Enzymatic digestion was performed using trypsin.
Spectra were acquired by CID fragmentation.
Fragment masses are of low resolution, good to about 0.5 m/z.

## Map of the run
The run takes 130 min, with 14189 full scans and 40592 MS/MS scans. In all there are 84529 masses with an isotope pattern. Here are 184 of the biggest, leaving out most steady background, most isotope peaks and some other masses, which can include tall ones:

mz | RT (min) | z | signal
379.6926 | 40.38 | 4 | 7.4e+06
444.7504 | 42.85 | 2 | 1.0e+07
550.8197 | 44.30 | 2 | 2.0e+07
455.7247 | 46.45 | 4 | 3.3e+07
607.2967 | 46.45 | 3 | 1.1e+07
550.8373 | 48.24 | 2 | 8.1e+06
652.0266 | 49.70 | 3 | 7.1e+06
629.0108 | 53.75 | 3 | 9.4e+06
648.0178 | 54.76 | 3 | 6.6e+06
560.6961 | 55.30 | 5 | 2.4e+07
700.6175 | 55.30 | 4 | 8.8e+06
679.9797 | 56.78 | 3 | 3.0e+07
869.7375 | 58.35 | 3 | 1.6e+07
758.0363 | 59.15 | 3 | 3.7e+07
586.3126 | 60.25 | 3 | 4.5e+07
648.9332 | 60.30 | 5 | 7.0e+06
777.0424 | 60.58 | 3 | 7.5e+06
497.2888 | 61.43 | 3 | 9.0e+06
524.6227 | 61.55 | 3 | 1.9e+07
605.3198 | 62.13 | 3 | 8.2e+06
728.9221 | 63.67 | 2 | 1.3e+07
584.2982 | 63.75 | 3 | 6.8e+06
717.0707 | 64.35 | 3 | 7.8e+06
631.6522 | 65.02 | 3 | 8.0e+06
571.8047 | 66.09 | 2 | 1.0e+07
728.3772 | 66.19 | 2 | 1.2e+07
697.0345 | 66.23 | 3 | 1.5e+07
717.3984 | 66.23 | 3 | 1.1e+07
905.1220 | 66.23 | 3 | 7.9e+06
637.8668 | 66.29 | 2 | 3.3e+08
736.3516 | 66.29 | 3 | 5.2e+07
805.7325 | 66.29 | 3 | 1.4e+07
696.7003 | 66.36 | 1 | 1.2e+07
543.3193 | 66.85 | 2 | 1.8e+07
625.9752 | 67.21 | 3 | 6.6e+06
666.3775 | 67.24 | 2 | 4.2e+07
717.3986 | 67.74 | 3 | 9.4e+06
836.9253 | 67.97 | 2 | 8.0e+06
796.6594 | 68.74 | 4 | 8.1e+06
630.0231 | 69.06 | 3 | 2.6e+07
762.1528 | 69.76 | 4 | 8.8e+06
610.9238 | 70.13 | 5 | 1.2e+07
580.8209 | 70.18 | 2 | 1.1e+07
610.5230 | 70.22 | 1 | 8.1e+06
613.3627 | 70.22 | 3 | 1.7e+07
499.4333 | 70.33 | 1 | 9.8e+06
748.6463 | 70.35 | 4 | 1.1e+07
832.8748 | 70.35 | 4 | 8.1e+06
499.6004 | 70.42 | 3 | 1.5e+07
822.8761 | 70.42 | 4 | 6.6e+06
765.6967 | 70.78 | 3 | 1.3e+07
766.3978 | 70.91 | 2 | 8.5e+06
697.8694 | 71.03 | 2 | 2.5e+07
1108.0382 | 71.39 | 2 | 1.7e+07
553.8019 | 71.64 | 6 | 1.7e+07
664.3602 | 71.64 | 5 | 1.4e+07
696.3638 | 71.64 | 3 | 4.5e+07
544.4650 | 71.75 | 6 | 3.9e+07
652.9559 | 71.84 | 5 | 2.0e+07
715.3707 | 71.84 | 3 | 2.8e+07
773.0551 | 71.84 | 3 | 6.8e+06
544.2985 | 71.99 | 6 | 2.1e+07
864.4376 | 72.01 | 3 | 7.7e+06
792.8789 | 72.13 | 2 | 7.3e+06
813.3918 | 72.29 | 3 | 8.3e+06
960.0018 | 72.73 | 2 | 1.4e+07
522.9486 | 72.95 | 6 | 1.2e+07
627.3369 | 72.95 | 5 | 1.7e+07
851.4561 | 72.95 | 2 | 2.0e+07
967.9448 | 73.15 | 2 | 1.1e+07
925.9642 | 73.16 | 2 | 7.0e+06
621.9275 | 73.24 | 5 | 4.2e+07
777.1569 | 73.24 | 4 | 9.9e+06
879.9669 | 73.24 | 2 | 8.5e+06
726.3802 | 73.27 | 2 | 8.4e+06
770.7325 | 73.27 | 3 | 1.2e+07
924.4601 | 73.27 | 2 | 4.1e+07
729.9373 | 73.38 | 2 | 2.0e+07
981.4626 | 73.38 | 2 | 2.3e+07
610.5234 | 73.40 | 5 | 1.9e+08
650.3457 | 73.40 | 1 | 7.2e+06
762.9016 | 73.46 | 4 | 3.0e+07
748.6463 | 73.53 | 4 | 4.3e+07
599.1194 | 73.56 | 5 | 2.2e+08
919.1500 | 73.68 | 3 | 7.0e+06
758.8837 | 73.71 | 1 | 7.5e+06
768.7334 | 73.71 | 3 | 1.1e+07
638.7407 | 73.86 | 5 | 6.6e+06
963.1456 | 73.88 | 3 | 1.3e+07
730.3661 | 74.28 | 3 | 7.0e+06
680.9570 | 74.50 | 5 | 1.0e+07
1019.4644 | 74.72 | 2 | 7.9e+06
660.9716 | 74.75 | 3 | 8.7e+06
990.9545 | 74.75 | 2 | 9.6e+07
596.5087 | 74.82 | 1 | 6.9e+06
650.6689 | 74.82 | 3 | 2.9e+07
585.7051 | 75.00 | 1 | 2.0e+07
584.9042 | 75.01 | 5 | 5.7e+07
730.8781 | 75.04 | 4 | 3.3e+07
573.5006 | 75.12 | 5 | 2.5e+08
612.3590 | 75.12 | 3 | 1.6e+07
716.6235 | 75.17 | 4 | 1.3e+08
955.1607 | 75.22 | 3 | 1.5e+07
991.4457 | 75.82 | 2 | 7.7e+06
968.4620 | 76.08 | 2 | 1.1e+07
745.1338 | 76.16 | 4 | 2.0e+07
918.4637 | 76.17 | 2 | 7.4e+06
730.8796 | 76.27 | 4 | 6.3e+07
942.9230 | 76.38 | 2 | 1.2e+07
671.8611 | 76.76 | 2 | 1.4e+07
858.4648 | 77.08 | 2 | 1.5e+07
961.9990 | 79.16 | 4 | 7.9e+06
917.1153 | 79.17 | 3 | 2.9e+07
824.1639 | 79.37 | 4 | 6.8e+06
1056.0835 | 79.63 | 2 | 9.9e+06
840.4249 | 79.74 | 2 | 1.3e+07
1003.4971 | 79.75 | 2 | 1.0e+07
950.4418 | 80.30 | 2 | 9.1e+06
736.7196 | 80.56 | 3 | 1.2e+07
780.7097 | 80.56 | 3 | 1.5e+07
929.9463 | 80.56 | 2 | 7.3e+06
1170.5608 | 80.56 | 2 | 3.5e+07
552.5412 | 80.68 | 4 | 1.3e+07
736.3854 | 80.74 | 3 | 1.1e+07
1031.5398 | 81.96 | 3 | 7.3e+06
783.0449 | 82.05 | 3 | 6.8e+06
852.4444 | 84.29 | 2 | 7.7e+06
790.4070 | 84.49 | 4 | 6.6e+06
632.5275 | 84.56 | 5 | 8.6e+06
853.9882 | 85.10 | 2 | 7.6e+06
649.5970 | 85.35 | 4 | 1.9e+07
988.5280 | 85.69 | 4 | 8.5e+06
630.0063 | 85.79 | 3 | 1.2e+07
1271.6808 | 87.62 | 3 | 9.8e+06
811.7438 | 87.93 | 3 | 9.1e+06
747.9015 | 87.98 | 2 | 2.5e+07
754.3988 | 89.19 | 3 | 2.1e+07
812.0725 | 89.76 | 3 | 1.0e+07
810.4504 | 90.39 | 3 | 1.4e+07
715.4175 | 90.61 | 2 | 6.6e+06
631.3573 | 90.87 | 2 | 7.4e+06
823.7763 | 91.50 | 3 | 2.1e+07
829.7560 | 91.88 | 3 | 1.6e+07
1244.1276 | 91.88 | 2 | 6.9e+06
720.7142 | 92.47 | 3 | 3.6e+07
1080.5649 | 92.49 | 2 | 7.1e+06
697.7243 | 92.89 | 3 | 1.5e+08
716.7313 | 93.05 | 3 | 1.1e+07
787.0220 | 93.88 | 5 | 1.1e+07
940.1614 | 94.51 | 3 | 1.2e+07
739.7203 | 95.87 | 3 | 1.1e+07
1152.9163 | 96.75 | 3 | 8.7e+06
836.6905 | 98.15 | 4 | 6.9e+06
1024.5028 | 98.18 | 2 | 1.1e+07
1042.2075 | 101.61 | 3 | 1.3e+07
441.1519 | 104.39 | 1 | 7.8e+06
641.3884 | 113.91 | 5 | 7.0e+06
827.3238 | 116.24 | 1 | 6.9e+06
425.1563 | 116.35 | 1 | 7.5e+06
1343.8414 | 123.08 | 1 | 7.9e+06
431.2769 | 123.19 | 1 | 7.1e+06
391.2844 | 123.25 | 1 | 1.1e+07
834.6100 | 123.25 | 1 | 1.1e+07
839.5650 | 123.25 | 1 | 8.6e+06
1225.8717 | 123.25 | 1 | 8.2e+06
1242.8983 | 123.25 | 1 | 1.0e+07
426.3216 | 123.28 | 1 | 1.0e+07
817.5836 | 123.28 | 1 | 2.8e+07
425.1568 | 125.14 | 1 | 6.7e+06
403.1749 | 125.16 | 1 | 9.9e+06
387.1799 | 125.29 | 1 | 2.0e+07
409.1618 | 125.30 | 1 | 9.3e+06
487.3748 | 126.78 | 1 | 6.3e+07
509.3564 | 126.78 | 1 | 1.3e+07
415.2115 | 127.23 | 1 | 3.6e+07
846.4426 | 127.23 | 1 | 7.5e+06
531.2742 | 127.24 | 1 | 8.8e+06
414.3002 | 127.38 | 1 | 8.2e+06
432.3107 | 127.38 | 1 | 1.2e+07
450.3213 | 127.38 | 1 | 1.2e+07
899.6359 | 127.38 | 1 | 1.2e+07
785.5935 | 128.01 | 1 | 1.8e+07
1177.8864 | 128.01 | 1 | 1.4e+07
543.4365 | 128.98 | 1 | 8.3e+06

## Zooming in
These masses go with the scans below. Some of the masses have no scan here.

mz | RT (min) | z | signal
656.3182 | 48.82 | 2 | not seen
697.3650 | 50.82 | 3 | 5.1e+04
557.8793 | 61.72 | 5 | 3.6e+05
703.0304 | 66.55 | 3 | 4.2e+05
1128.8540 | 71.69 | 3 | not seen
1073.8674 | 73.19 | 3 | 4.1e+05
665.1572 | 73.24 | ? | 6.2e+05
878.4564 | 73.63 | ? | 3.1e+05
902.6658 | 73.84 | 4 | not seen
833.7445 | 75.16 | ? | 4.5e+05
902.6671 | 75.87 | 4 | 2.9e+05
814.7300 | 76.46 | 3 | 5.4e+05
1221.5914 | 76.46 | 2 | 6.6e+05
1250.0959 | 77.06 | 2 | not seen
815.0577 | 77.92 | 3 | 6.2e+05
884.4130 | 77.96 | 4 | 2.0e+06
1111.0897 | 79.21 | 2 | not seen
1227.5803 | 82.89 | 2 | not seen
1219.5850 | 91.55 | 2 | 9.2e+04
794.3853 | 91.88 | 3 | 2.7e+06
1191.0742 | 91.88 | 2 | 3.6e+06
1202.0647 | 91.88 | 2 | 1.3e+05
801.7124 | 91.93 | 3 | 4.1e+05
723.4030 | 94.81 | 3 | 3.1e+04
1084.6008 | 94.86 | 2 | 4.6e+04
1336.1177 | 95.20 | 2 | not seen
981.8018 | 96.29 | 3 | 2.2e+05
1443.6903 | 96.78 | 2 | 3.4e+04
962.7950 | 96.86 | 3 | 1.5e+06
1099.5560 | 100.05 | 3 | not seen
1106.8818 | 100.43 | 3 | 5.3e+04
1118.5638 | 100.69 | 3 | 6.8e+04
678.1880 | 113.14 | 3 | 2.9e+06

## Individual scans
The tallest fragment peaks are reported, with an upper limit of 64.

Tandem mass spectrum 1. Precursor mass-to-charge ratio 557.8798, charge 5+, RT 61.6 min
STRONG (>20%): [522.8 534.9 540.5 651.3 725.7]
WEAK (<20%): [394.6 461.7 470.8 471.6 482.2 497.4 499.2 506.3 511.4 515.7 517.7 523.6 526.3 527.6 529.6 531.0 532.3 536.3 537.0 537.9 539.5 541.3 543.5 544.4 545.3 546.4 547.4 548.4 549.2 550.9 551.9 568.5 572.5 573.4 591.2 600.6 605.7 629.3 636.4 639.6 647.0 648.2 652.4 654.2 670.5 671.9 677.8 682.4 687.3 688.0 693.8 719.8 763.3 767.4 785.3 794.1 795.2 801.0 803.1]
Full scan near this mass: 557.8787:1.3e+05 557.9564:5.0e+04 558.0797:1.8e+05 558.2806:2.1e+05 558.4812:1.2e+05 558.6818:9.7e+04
Ranked matches: {"ALSNLIDVYHNYSNIQGN(deam)HHALYK": "40%", "ALSNLIDVYHNYSNIQ(deam)GNHHALYK": "5%"}
The fragments leave the site open.
Marked peaks, assuming the first: y8^2+ 470.8 | b5 499.2 | y9^2+ 534.9 | y18^3+ 725.7 | y19^3+ 763.3 | b14-H2O^2+ 794.1 | y20^3+ 801.0 | b14^2+ 803.1

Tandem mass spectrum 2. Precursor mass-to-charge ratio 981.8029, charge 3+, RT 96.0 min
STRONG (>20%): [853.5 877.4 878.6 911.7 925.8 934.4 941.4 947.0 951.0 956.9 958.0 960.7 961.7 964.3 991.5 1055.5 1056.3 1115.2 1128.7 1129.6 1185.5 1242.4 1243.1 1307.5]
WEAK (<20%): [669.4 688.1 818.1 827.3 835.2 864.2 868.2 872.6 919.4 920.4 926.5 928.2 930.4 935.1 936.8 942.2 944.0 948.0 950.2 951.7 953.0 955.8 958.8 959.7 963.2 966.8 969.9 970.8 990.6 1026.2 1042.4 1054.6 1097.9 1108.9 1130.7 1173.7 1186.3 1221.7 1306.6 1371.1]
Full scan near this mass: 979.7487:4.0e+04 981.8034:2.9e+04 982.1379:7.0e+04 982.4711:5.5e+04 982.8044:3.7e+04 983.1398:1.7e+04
Ranked matches: {"SDEENLFEIITADEVH(cam)YYLQAATSK": "60%"}
Marked peaks: b7 835.2 | b15^2+ 853.5 | y15^2+ 877.4 | y16^2+ 934.4 | b8 964.3 | y17^2+ 990.6 | y18^2+ 1055.5 | y19^2+ 1128.7 | y20^2+ 1185.5 | y21^2+ 1242.4 | y22^2+ 1306.6 | y23^2+ 1371.1

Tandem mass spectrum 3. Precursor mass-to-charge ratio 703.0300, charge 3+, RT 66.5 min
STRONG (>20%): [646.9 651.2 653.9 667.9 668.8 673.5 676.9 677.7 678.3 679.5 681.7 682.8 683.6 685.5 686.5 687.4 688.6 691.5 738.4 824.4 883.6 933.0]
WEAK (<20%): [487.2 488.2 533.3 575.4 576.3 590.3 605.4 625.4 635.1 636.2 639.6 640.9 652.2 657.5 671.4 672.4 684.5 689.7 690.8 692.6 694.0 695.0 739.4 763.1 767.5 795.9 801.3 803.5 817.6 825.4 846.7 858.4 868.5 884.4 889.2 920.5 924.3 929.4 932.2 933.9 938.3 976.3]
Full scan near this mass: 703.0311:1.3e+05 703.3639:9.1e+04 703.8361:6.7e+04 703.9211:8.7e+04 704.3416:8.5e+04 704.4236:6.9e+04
Ranked matches: {"(cam)-VSSQDYGRDLQSVQNLLK": "85%"}
Marked peaks: y4 487.2 | b9^2+ 533.3 | b11^2+ 653.9 | y11^2+ 657.5 | y13^2+ 767.5 | y15^2+ 889.2

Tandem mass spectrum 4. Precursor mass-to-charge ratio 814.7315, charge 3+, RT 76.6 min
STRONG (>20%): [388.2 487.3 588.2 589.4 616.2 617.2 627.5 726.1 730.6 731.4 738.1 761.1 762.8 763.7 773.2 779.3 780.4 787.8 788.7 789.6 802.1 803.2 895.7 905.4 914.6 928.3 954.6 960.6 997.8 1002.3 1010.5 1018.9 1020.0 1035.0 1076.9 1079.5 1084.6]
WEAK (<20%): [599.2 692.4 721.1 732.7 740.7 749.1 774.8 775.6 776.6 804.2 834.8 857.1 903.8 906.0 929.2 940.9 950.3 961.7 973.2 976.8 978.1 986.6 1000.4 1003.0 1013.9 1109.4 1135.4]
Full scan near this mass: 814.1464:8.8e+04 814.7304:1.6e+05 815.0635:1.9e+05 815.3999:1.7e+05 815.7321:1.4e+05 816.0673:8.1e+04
Ranked matches: {"QQFLVYC(cam)EIDGSGNGWTVLQK": "90%"}
Marked peaks: y3 388.2 | y4 487.3 | y5 588.2 | b5-NH3 599.2 | b5 616.2 | b6 779.3 | b6 iso1 780.4 | b15^2+ 834.8 | b16^2+ or y8-NH3 928.3 | y9 1002.3 | b18-H2O^2+ 1018.9 | b19^2+ 1084.6

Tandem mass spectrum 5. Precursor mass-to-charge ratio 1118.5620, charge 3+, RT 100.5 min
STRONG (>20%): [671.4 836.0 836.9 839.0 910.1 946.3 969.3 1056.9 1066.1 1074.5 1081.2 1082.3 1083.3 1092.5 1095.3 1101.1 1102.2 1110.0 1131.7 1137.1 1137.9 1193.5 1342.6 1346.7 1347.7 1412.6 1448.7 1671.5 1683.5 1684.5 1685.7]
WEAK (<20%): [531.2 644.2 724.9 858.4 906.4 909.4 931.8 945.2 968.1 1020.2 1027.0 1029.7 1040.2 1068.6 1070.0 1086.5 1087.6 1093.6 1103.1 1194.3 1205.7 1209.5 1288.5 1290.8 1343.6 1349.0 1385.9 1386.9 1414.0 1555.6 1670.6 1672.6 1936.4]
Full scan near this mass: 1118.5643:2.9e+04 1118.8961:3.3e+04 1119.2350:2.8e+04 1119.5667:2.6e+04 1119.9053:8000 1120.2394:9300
Ranked matches: {"(cam)-SPLSAASPAELPTEGAFPDGVEDISTLLADVAR": "35%"}
Marked peaks: y5 531.2 | y6 644.2 | y16^2+ 836.0 | b9 839.0 | y8 858.4 | y17^2+ 909.4 | y9 945.2 | b10 968.1 | b11 1081.2 | b11 iso1 1082.3 | y22^2+ 1137.1 | y23^2+ 1193.5 | y26^2+ 1342.6 | b27-H2O^2+ 1346.7 | y27^2+ 1385.9 | y15-H2O 1555.6 | y16 1670.6 | b17 1683.5

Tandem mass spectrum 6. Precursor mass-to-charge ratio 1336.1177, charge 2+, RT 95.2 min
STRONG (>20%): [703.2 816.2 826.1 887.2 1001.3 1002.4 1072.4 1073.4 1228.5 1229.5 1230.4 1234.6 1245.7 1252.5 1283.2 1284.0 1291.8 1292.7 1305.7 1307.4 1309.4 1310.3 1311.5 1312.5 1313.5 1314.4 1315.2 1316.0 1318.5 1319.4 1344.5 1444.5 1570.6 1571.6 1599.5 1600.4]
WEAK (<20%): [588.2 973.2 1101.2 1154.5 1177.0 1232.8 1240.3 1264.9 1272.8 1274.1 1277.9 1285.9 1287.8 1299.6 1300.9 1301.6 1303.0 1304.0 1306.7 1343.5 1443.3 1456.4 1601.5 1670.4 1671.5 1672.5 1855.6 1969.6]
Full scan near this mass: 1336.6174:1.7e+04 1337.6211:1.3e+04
Ranked matches: {"(cam)-IYDDDFFQNLDGVANALDNIDAR": "70%"}
Marked peaks: y5 588.2 | y6 703.2 | y7 816.2 | b6 826.1 | y8 887.2 | b7 973.2 | y9 1001.3 | y9 iso1 1002.4 | y10 1072.4 | y10 iso1 1073.4 | b8 1101.2 | y12 1228.5 | y12 iso1 1229.5 | b10-H2O 1310.3 | b10-H2O iso1 1311.5 | y13 1343.5 | b11 1443.3 | y14 1456.4 | y15 1570.6 | b13 1599.5 | b13 iso1 1600.4 | b14 1670.4 | b14 iso1 1671.5 | b16 1855.6

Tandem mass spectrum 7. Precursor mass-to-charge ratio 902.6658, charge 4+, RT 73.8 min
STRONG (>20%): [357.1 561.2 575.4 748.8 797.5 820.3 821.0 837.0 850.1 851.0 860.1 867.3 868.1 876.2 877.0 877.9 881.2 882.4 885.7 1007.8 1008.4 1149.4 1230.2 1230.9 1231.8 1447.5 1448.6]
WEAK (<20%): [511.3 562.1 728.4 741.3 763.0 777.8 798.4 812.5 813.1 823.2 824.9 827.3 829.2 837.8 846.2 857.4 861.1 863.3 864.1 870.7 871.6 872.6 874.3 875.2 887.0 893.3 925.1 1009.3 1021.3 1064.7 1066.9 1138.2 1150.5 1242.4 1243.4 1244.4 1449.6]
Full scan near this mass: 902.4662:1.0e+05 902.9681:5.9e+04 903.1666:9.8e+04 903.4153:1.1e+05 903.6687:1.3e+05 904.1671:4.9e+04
Ranked matches: unidentified

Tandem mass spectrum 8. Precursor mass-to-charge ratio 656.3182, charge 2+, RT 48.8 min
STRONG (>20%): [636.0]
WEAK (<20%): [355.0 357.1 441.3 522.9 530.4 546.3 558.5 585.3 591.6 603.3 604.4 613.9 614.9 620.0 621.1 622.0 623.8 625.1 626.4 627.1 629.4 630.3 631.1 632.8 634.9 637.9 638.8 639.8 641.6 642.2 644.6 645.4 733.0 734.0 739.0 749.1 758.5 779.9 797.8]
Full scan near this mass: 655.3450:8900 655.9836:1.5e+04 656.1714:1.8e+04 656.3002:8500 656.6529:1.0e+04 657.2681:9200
Ranked matches: unidentified

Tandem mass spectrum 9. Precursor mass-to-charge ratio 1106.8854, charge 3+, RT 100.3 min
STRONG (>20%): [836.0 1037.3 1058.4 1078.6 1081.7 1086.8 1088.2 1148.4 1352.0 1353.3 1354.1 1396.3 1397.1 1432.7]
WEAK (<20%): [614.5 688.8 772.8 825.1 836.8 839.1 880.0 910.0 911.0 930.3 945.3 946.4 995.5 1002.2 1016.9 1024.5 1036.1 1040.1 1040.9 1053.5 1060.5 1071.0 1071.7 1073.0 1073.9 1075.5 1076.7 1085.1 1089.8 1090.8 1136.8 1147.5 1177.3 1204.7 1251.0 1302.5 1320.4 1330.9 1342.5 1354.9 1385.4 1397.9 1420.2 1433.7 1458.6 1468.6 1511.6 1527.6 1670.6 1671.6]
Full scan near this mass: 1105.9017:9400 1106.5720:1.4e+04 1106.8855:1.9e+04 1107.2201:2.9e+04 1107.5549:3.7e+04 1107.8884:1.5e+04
Ranked matches: {"SPLSAASPAELPTEGAFPDGVEDISTLLADVAR and a sodium ion in place of a proton (+21.982 Da), position not fixed by the fragments": "40%"}
Marked peaks: b17^2+ 825.1 | y16^2+ 836.0 | y9 945.3 | y9 iso1 946.4 | b11 1024.5 | y10 1058.4 | y22^2+ 1148.4 | y23^2+ 1204.7 | y12 1302.5 | y26^2+ 1353.3 | y27^2+ 1397.1 | y14 1458.6 | y30^2+ 1511.6 | y16 1670.6 | y16 iso1 1671.6

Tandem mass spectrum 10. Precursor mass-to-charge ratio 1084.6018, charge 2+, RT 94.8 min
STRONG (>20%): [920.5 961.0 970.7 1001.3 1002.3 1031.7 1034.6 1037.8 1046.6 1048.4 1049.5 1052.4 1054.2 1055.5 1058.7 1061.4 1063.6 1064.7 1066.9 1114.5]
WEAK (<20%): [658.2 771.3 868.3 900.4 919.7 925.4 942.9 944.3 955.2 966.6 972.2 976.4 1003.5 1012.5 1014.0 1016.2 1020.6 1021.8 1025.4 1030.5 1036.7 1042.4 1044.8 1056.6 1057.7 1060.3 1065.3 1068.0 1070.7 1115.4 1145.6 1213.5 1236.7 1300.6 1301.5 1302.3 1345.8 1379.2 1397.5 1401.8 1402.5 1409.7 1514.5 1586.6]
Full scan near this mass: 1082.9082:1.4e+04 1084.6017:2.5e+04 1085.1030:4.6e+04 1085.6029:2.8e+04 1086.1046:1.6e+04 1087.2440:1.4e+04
Ranked matches: {"ISEPGVALTSVLTELQQNLR": "99%"}
Marked peaks: y5 658.2 | y6 771.3 | b9 868.3 | y7 900.4 | y17^2+ 920.5 | b10 955.2 | y8 1001.3 | y8 iso1 1002.3 | y9 1114.5 | y9 iso1 1115.4 | y10 1213.5 | y11 1300.6 | y11 iso1 1301.5 | b14 1397.5 | y12 1401.8 | y13 1514.5

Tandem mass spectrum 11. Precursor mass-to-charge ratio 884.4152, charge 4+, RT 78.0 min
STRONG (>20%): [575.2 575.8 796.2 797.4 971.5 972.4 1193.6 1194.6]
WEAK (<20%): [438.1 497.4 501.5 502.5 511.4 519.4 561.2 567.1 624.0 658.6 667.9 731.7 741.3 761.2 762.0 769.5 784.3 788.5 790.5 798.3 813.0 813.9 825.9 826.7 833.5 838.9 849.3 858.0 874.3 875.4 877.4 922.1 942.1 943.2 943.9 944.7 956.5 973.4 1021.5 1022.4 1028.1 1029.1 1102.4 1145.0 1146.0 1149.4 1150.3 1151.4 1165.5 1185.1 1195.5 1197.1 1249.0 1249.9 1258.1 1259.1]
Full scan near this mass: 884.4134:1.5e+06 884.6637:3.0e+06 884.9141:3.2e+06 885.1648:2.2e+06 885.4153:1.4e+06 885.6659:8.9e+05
Ranked matches: {"FRC(cam)PEALFQPSFLGMESC(cam)GIHETTFNSIMK": "90%"}
Marked peaks: b8^2+ 511.4 | b4 561.2 | b9^2+ or y5-NH3 575.2 | b12^2+ 741.3 | b6 761.2 | y21^3+ 796.2 | y22^3+ 838.9 | b7 874.3 | b7 iso1 875.4 | y15^2+ 877.4 | y17^2+ 971.5 | b8 1021.5 | b8 iso1 1022.4 | y18^2+ 1028.1 | y20^2+ 1145.0 | b9 1149.4 | b9 iso1 1150.3 | y21^2+ 1193.6 | y22^2+ 1258.1

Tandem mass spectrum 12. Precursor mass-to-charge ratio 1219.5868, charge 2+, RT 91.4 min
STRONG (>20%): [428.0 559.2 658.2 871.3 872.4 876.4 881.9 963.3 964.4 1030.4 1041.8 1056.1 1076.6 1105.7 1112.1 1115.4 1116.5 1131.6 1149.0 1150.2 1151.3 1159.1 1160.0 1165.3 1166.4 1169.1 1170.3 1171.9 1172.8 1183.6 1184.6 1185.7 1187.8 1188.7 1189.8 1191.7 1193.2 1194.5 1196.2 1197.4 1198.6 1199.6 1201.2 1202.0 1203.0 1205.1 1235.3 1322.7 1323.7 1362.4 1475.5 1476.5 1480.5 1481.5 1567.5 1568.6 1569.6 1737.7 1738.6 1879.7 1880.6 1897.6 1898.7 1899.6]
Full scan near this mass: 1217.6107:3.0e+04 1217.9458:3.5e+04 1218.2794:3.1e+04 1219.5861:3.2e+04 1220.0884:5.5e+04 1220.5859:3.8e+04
Ranked matches: {"DLQAIC(cam)GLSC(cam)DELSSMVLE(cam)LK": "60%", "DLQAIC(cam)GLSC(cam)DELSSM(cam)VLELK": "5%"}
The fragments leave the site open.
Marked peaks, assuming the first: b4 428.0 | y4 559.2 | y5 658.2 | b8 871.3 | y7 876.4 | y8 963.3 | y8 iso1 964.4 | y9 1076.6 | b12 1362.4 | b13 1475.5 | b13 iso1 1476.5 | y12 1480.5 | y13 1567.5 | y13 iso1 1568.6 | y15 1737.7 | b17 1879.7 | b17 iso1 1880.6 | y16 1897.6

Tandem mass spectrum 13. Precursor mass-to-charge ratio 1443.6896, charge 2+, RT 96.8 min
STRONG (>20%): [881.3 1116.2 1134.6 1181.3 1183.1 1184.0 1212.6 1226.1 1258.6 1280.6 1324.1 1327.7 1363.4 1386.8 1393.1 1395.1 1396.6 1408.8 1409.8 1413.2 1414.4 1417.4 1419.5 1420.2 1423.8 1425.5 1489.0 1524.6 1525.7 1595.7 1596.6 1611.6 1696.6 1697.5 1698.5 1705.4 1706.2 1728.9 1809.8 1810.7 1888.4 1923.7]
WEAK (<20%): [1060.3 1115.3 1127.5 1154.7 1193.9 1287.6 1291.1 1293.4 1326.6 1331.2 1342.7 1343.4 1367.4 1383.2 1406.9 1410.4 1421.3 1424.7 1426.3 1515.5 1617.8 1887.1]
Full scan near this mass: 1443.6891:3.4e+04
Ranked matches: {"SDEENLFEIITADEVHYYLQAATSK": "90%"}
Marked peaks: y8 881.3 | b9-NH3 1060.3 | y10 1181.3 | y11 1280.6 | y23^2+ 1342.7 | y12 1409.8 | y13 1524.6 | y13 iso1 1525.7 | y14 1595.7 | y15 1696.6 | y15 iso1 1697.5 | y16 1809.8 | y16 iso1 1810.7

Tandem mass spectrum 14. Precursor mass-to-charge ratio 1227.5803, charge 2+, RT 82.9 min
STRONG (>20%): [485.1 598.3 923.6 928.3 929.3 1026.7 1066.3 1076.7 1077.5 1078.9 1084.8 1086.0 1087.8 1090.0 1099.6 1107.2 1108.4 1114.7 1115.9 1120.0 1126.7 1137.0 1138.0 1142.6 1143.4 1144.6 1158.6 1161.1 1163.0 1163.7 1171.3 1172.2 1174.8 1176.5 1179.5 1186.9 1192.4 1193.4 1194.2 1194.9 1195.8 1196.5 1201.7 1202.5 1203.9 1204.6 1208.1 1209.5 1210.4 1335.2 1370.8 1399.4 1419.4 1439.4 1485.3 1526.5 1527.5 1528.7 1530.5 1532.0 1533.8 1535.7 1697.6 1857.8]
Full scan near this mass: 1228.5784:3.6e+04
Ranked matches: {"(cam)-DLQAIC(cam)GLSC(cam)DELSSM(ox)VLELK": "40%"}
Marked peaks: b4 485.1 | b5 598.3 | b8 928.3 | y19^2+ 1084.8 | b12 1419.4 | y12 1439.4 | y13 1526.5 | y13 iso1 1527.5

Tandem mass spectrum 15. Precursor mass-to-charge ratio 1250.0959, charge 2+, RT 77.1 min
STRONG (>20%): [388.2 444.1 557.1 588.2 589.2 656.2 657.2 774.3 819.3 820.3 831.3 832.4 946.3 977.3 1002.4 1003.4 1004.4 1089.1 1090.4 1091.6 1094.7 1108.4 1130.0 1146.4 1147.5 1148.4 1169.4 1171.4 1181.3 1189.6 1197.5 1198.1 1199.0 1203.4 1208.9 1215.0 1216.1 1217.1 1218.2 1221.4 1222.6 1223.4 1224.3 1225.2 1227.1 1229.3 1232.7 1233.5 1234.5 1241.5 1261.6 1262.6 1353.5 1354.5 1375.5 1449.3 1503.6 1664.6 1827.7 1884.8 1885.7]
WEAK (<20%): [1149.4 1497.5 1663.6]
Ranked matches: {"(cam)-QQFLVYC(cam)EIDGSGNGWTVLQK": "30%"}
Marked peaks: y3 388.2 | b3-NH3 444.1 | b4-NH3 557.1 | y5 588.2 | b5-NH3 656.2 | b5-NH3 iso1 657.2 | y6 774.3 | b6-NH3 819.3 | b6-NH3 iso1 820.3 | y7 831.3 | y7 iso1 832.4 | y9 1002.4 | b8-NH3 1108.4 | y11 1146.4 | b9-NH3 1221.4 | y12 1261.6 | b10 1353.5 | b10 iso1 1354.5 | b12 1497.5 | y14 1503.6 | y15 1663.6

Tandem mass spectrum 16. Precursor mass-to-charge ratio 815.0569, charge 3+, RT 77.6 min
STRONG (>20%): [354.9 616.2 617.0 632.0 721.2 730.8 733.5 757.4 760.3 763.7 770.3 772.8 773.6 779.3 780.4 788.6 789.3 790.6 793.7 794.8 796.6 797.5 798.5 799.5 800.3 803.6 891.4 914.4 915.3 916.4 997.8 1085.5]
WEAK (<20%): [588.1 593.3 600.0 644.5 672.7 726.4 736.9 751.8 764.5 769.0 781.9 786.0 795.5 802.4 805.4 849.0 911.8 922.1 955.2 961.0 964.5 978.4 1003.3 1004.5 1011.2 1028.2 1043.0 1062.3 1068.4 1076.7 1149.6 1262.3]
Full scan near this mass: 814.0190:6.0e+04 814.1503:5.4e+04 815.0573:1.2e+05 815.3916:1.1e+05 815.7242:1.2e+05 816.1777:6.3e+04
Ranked matches: none found

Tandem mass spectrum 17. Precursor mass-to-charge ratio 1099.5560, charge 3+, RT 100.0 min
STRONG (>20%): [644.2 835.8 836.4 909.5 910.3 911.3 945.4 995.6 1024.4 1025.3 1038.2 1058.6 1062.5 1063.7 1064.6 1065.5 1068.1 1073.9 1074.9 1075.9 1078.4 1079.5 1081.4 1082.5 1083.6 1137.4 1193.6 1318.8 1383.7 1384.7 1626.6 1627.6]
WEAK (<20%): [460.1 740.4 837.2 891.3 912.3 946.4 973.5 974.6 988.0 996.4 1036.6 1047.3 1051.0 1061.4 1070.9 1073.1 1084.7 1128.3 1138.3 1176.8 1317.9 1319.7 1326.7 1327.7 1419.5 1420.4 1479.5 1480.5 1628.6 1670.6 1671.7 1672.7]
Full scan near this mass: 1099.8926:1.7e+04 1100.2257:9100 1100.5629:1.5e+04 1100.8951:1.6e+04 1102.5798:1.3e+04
Ranked matches: {"SPLSAASPAELPTEGAFPDGVEDISTLLADVAR": "90%"}
Marked peaks: y4 460.1 | y6 644.2 | b16^2+ or y7-NH3 740.4 | y16^2+ 836.4 | y17^2+ 909.5 | b10 911.3 | b10 iso1 912.3 | y9 945.4 | y9 iso1 946.4 | y19^2+ 973.5 | b11 1024.4 | b11 iso1 1025.3 | y20^2+ 1038.2 | y10 1058.6 | b22^2+ 1062.5 | y22^2+ 1137.4 | b24^2+ 1176.8 | y23^2+ 1193.6 | b28^2+ or y13-H2O 1383.7 | b29^2+ 1419.5 | b16 1479.5 | b16 iso1 1480.5 | b17 1626.6 | b17 iso1 1627.6 | y16 1670.6 | y16 iso1 1671.7

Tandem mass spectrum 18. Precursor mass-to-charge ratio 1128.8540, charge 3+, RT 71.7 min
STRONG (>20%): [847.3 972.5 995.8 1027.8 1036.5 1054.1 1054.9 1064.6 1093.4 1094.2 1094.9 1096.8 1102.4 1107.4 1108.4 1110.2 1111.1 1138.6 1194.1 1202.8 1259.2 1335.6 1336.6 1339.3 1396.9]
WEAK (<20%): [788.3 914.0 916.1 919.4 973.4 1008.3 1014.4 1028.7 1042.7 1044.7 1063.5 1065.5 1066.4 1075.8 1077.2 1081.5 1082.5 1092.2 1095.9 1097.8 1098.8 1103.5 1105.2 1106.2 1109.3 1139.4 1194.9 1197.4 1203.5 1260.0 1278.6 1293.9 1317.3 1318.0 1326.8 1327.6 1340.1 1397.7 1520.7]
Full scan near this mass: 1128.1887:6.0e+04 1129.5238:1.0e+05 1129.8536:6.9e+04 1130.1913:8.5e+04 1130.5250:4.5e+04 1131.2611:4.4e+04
Ranked matches: {"ESESC(cam)DC(cam)LQGFQLTH(cam)SLGGGTGSGMGTLLISK": "60%", "ESESC(cam)DC(cam)LQGFQLTHSLGGGTGSGM(cam)GTLLISK": "10%"}
The fragments leave the site open.
Marked peaks, assuming the first: y19^2+ 916.1 | y9 919.4 | y20^2+ 972.5 | y21^2+ 1036.5 | b18^2+ 1054.1 | y11 1063.5 | y22^2+ 1110.2 | b20^2+ 1111.1 | y23^2+ 1138.6 | y24^2+ 1202.8 | y25^2+ 1259.2 | y14 1278.6 | b25^2+ 1327.6 | y15 1335.6 | y15 iso1 1336.6 | y26^2+ 1339.3 | y27^2+ 1396.9

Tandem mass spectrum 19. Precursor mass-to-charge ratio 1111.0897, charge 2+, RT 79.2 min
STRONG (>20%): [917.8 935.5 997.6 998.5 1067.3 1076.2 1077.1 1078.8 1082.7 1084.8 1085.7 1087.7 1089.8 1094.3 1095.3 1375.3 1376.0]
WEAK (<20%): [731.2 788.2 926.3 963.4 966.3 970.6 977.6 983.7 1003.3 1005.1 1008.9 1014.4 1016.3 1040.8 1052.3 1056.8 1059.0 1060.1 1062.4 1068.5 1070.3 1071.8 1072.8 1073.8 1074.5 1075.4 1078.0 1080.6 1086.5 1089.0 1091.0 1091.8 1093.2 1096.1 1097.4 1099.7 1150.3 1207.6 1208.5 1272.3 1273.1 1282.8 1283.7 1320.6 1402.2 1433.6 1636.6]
Ranked matches: {"(cam)-GILSGTSDLLLTFDEAEVRK": "35%"}
Marked peaks: y6 731.2 | b8 788.2 | y18^2+ 997.6 | b10 1014.4 | y9 1094.3 | y10 1207.6 | y11 1320.6 | b13 1375.3 | y12 1433.6

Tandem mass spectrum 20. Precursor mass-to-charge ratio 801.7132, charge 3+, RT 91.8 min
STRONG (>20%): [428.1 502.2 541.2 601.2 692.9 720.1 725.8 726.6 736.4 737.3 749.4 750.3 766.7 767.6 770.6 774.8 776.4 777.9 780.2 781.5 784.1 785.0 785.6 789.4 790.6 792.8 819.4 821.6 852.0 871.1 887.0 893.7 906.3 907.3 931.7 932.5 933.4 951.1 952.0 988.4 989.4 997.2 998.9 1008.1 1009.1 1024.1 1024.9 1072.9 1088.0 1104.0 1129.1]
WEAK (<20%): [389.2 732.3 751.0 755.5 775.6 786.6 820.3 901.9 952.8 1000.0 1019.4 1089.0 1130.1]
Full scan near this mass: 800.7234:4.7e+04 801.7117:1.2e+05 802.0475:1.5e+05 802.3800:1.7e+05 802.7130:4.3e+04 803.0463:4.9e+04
Ranked matches: {"DLQAIC(cam)GLSC(cam)DELSSMVLELK + a sodium ion in place of a proton (+21.982 Da) (site open)": "90%"}
Marked peaks: y3 389.2 | b4 428.1 | y4 502.2 | b5 541.2 | y5 601.2 | b12^2+ 692.9 | y6 732.3 | b13^2+ 749.4 | y13^2+ 766.7 | b14^2+ 792.8 | y7 819.4 | y7 iso1 820.3 | y15^2+ 852.0 | b8 871.1 | b16^2+ 901.9 | y8 906.3 | y8 iso1 907.3 | y16^2+ 931.7 | y17^2+ 988.4 | b18-H2O^2+ 998.9 | b18^2+ 1008.1 | y9 1019.4 | y18^2+ 1024.1 | b19^2+ 1072.9 | y19^2+ 1088.0 | b20^2+ 1129.1

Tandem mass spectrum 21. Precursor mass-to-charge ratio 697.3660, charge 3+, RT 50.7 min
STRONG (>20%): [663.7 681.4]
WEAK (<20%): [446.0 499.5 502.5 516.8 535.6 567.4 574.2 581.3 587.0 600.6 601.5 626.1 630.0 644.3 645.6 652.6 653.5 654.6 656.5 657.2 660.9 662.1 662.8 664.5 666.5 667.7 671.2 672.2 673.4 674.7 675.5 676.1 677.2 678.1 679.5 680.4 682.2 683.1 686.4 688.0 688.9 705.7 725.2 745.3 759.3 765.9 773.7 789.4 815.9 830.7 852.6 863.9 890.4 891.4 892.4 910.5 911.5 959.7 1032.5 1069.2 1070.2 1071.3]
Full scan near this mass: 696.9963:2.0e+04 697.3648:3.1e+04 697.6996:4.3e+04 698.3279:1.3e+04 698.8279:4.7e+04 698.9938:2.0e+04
Ranked matches: {"(cam)-VNC(cam)EGQGLTALPVIPAHTR": "35%"}
Marked peaks: y5 581.3 | y6-NH3 677.2 | y6-NH3 iso1 678.1 | b6 745.3 | y8 890.4 | y17^2+ 910.5

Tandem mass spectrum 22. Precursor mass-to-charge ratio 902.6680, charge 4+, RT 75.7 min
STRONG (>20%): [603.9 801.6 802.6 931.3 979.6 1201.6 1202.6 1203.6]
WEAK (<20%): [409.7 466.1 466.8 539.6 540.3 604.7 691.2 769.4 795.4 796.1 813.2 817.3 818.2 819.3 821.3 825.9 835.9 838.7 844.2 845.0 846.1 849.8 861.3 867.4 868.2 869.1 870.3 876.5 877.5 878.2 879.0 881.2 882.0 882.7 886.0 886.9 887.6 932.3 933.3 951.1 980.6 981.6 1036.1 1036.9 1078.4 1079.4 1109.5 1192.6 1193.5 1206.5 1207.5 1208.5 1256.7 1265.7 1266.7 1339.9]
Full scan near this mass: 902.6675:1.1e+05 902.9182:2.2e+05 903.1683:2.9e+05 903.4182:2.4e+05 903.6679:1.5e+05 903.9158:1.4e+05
Ranked matches: {"(cam)-FRC(cam)PEALFQPSFLGM(ox)ESC(cam)GIHETTFNSIMK": "30%"}
Marked peaks: b6^2+ 409.7 | b7^2+ 466.1 | b8^2+ 539.6 | b9^2+ 603.9 | y18^3+ 691.2 | y21^3+ 801.6 | b6 818.2 | b6 iso1 819.3 | b13^2+ 825.9 | y22^3+ 844.2 | y15^2+ 877.5 | b7 931.3 | b7 iso1 932.3 | y17^2+ 979.6 | y18^2+ or b17^2+ 1036.1 | b8 1078.4 | b8 iso1 1079.4 | y19^2+ 1109.5 | y21^2+ 1201.6 | b9 1206.5 | y22^2+ 1265.7

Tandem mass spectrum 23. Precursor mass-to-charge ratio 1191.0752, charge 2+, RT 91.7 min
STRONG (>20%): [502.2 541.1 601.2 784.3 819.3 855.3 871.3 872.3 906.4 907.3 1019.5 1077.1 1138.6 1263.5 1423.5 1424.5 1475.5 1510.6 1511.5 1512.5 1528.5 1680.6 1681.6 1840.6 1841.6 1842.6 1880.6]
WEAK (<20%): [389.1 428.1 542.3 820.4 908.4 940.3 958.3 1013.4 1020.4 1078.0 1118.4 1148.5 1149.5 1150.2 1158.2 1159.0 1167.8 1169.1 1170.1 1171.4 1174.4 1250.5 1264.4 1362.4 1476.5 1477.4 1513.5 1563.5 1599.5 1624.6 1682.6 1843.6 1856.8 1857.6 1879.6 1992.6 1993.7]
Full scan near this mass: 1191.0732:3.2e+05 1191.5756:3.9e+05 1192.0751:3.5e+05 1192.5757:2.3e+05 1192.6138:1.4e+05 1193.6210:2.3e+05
Relative to scan 20, the neutral mass is about 21.98 Da lighter. Recurring here: scan 20's b5, b8, y3, y4, y5, y7, y8 and y9. Shifted by that mass, divided by the ion's charge: scan 20's y18^2+ to 1013.4, y19^2+ to 1077.1.
Ranked matches: {"DLQAIC(cam)GLSC(cam)DELSSMVLELK": "99%"}
Marked peaks: y3 389.1 | b4 428.1 | y4 502.2 | b5 541.1 | b5 iso1 542.3 | y5 601.2 | y7 819.3 | y7 iso1 820.4 | b8 871.3 | b8 iso1 872.3 | y8 906.4 | y8 iso1 907.3 | b9-H2O 940.3 | b9 958.3 | y18^2+ 1013.4 | y9 1019.5 | y9 iso1 1020.4 | y19^2+ 1077.1 | b10 1118.4 | y10 1148.5 | y10 iso1 1149.5 | y11 1263.5 | y11 iso1 1264.4 | b12 1362.4 | y12 1423.5 | y12 iso1 1424.5 | b13 1475.5 | b13 iso1 1476.5 | y13 1510.6 | y13 iso1 1511.5 | y15 1680.6 | y16 1840.6 | y16 iso1 1841.6 | b17 1879.6

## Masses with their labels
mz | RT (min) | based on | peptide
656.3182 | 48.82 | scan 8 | unlabelled
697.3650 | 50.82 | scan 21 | (cam)-VNC(cam)EGQGLTALPVIPAHTR (only a guess)
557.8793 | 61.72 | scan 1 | ALSNLIDVYHNYSNIQGN(deam)HHALYK (only a guess)
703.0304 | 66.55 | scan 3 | (cam)-VSSQDYGRDLQSVQNLLK
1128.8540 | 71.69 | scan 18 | ESESC(cam)DC(cam)LQGFQLTH(cam)SLGGGTGSGMGTLLISK (uncertain)
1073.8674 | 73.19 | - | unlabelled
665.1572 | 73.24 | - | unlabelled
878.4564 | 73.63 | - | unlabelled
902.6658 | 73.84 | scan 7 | unlabelled
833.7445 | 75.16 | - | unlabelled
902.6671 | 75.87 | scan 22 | (cam)-FRC(cam)PEALFQPSFLGM(ox)ESC(cam)GIHETTFNSIMK (only a guess)
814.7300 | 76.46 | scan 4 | QQFLVYC(cam)EIDGSGNGWTVLQK
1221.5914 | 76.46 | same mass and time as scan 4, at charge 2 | QQFLVYC(cam)EIDGSGNGWTVLQK
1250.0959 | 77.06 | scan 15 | (cam)-QQFLVYC(cam)EIDGSGNGWTVLQK (only a guess)
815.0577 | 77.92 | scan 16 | unlabelled
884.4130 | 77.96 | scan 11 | FRC(cam)PEALFQPSFLGMESC(cam)GIHETTFNSIMK
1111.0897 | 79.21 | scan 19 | (cam)-GILSGTSDLLLTFDEAEVRK (only a guess)
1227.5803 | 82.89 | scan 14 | (cam)-DLQAIC(cam)GLSC(cam)DELSSM(ox)VLELK (only a guess)
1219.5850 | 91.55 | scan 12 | DLQAIC(cam)GLSC(cam)DELSSMVLE(cam)LK (uncertain)
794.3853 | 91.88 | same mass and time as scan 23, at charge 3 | DLQAIC(cam)GLSC(cam)DELSSMVLELK
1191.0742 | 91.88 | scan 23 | DLQAIC(cam)GLSC(cam)DELSSMVLELK
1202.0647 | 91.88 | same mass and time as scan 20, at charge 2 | DLQAIC(cam)GLSC(cam)DELSSMVLELK + a sodium ion in place of a proton (+21.982 Da) (site open)
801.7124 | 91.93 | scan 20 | DLQAIC(cam)GLSC(cam)DELSSMVLELK with a sodium ion in place of a proton (+21.982 Da) (unlocalised)
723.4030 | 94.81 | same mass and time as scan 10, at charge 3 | ISEPGVALTSVLTELQQNLR
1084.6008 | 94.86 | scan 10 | ISEPGVALTSVLTELQQNLR
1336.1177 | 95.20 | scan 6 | (cam)-IYDDDFFQNLDGVANALDNIDAR (uncertain)
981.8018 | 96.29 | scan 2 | SDEENLFEIITADEVH(cam)YYLQAATSK (uncertain)
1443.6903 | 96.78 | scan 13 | SDEENLFEIITADEVHYYLQAATSK
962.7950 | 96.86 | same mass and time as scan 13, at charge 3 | SDEENLFEIITADEVHYYLQAATSK
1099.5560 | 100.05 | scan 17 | SPLSAASPAELPTEGAFPDGVEDISTLLADVAR
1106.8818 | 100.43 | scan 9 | SPLSAASPAELPTEGAFPDGVEDISTLLADVAR with a sodium ion in place of a proton (+21.982 Da) (unlocalised) (only a guess)
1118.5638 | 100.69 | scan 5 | (cam)-SPLSAASPAELPTEGAFPDGVEDISTLLADVAR (only a guess)
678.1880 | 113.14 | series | probably an ethoxylated polymer, in a series 44.026 Da apart in neutral mass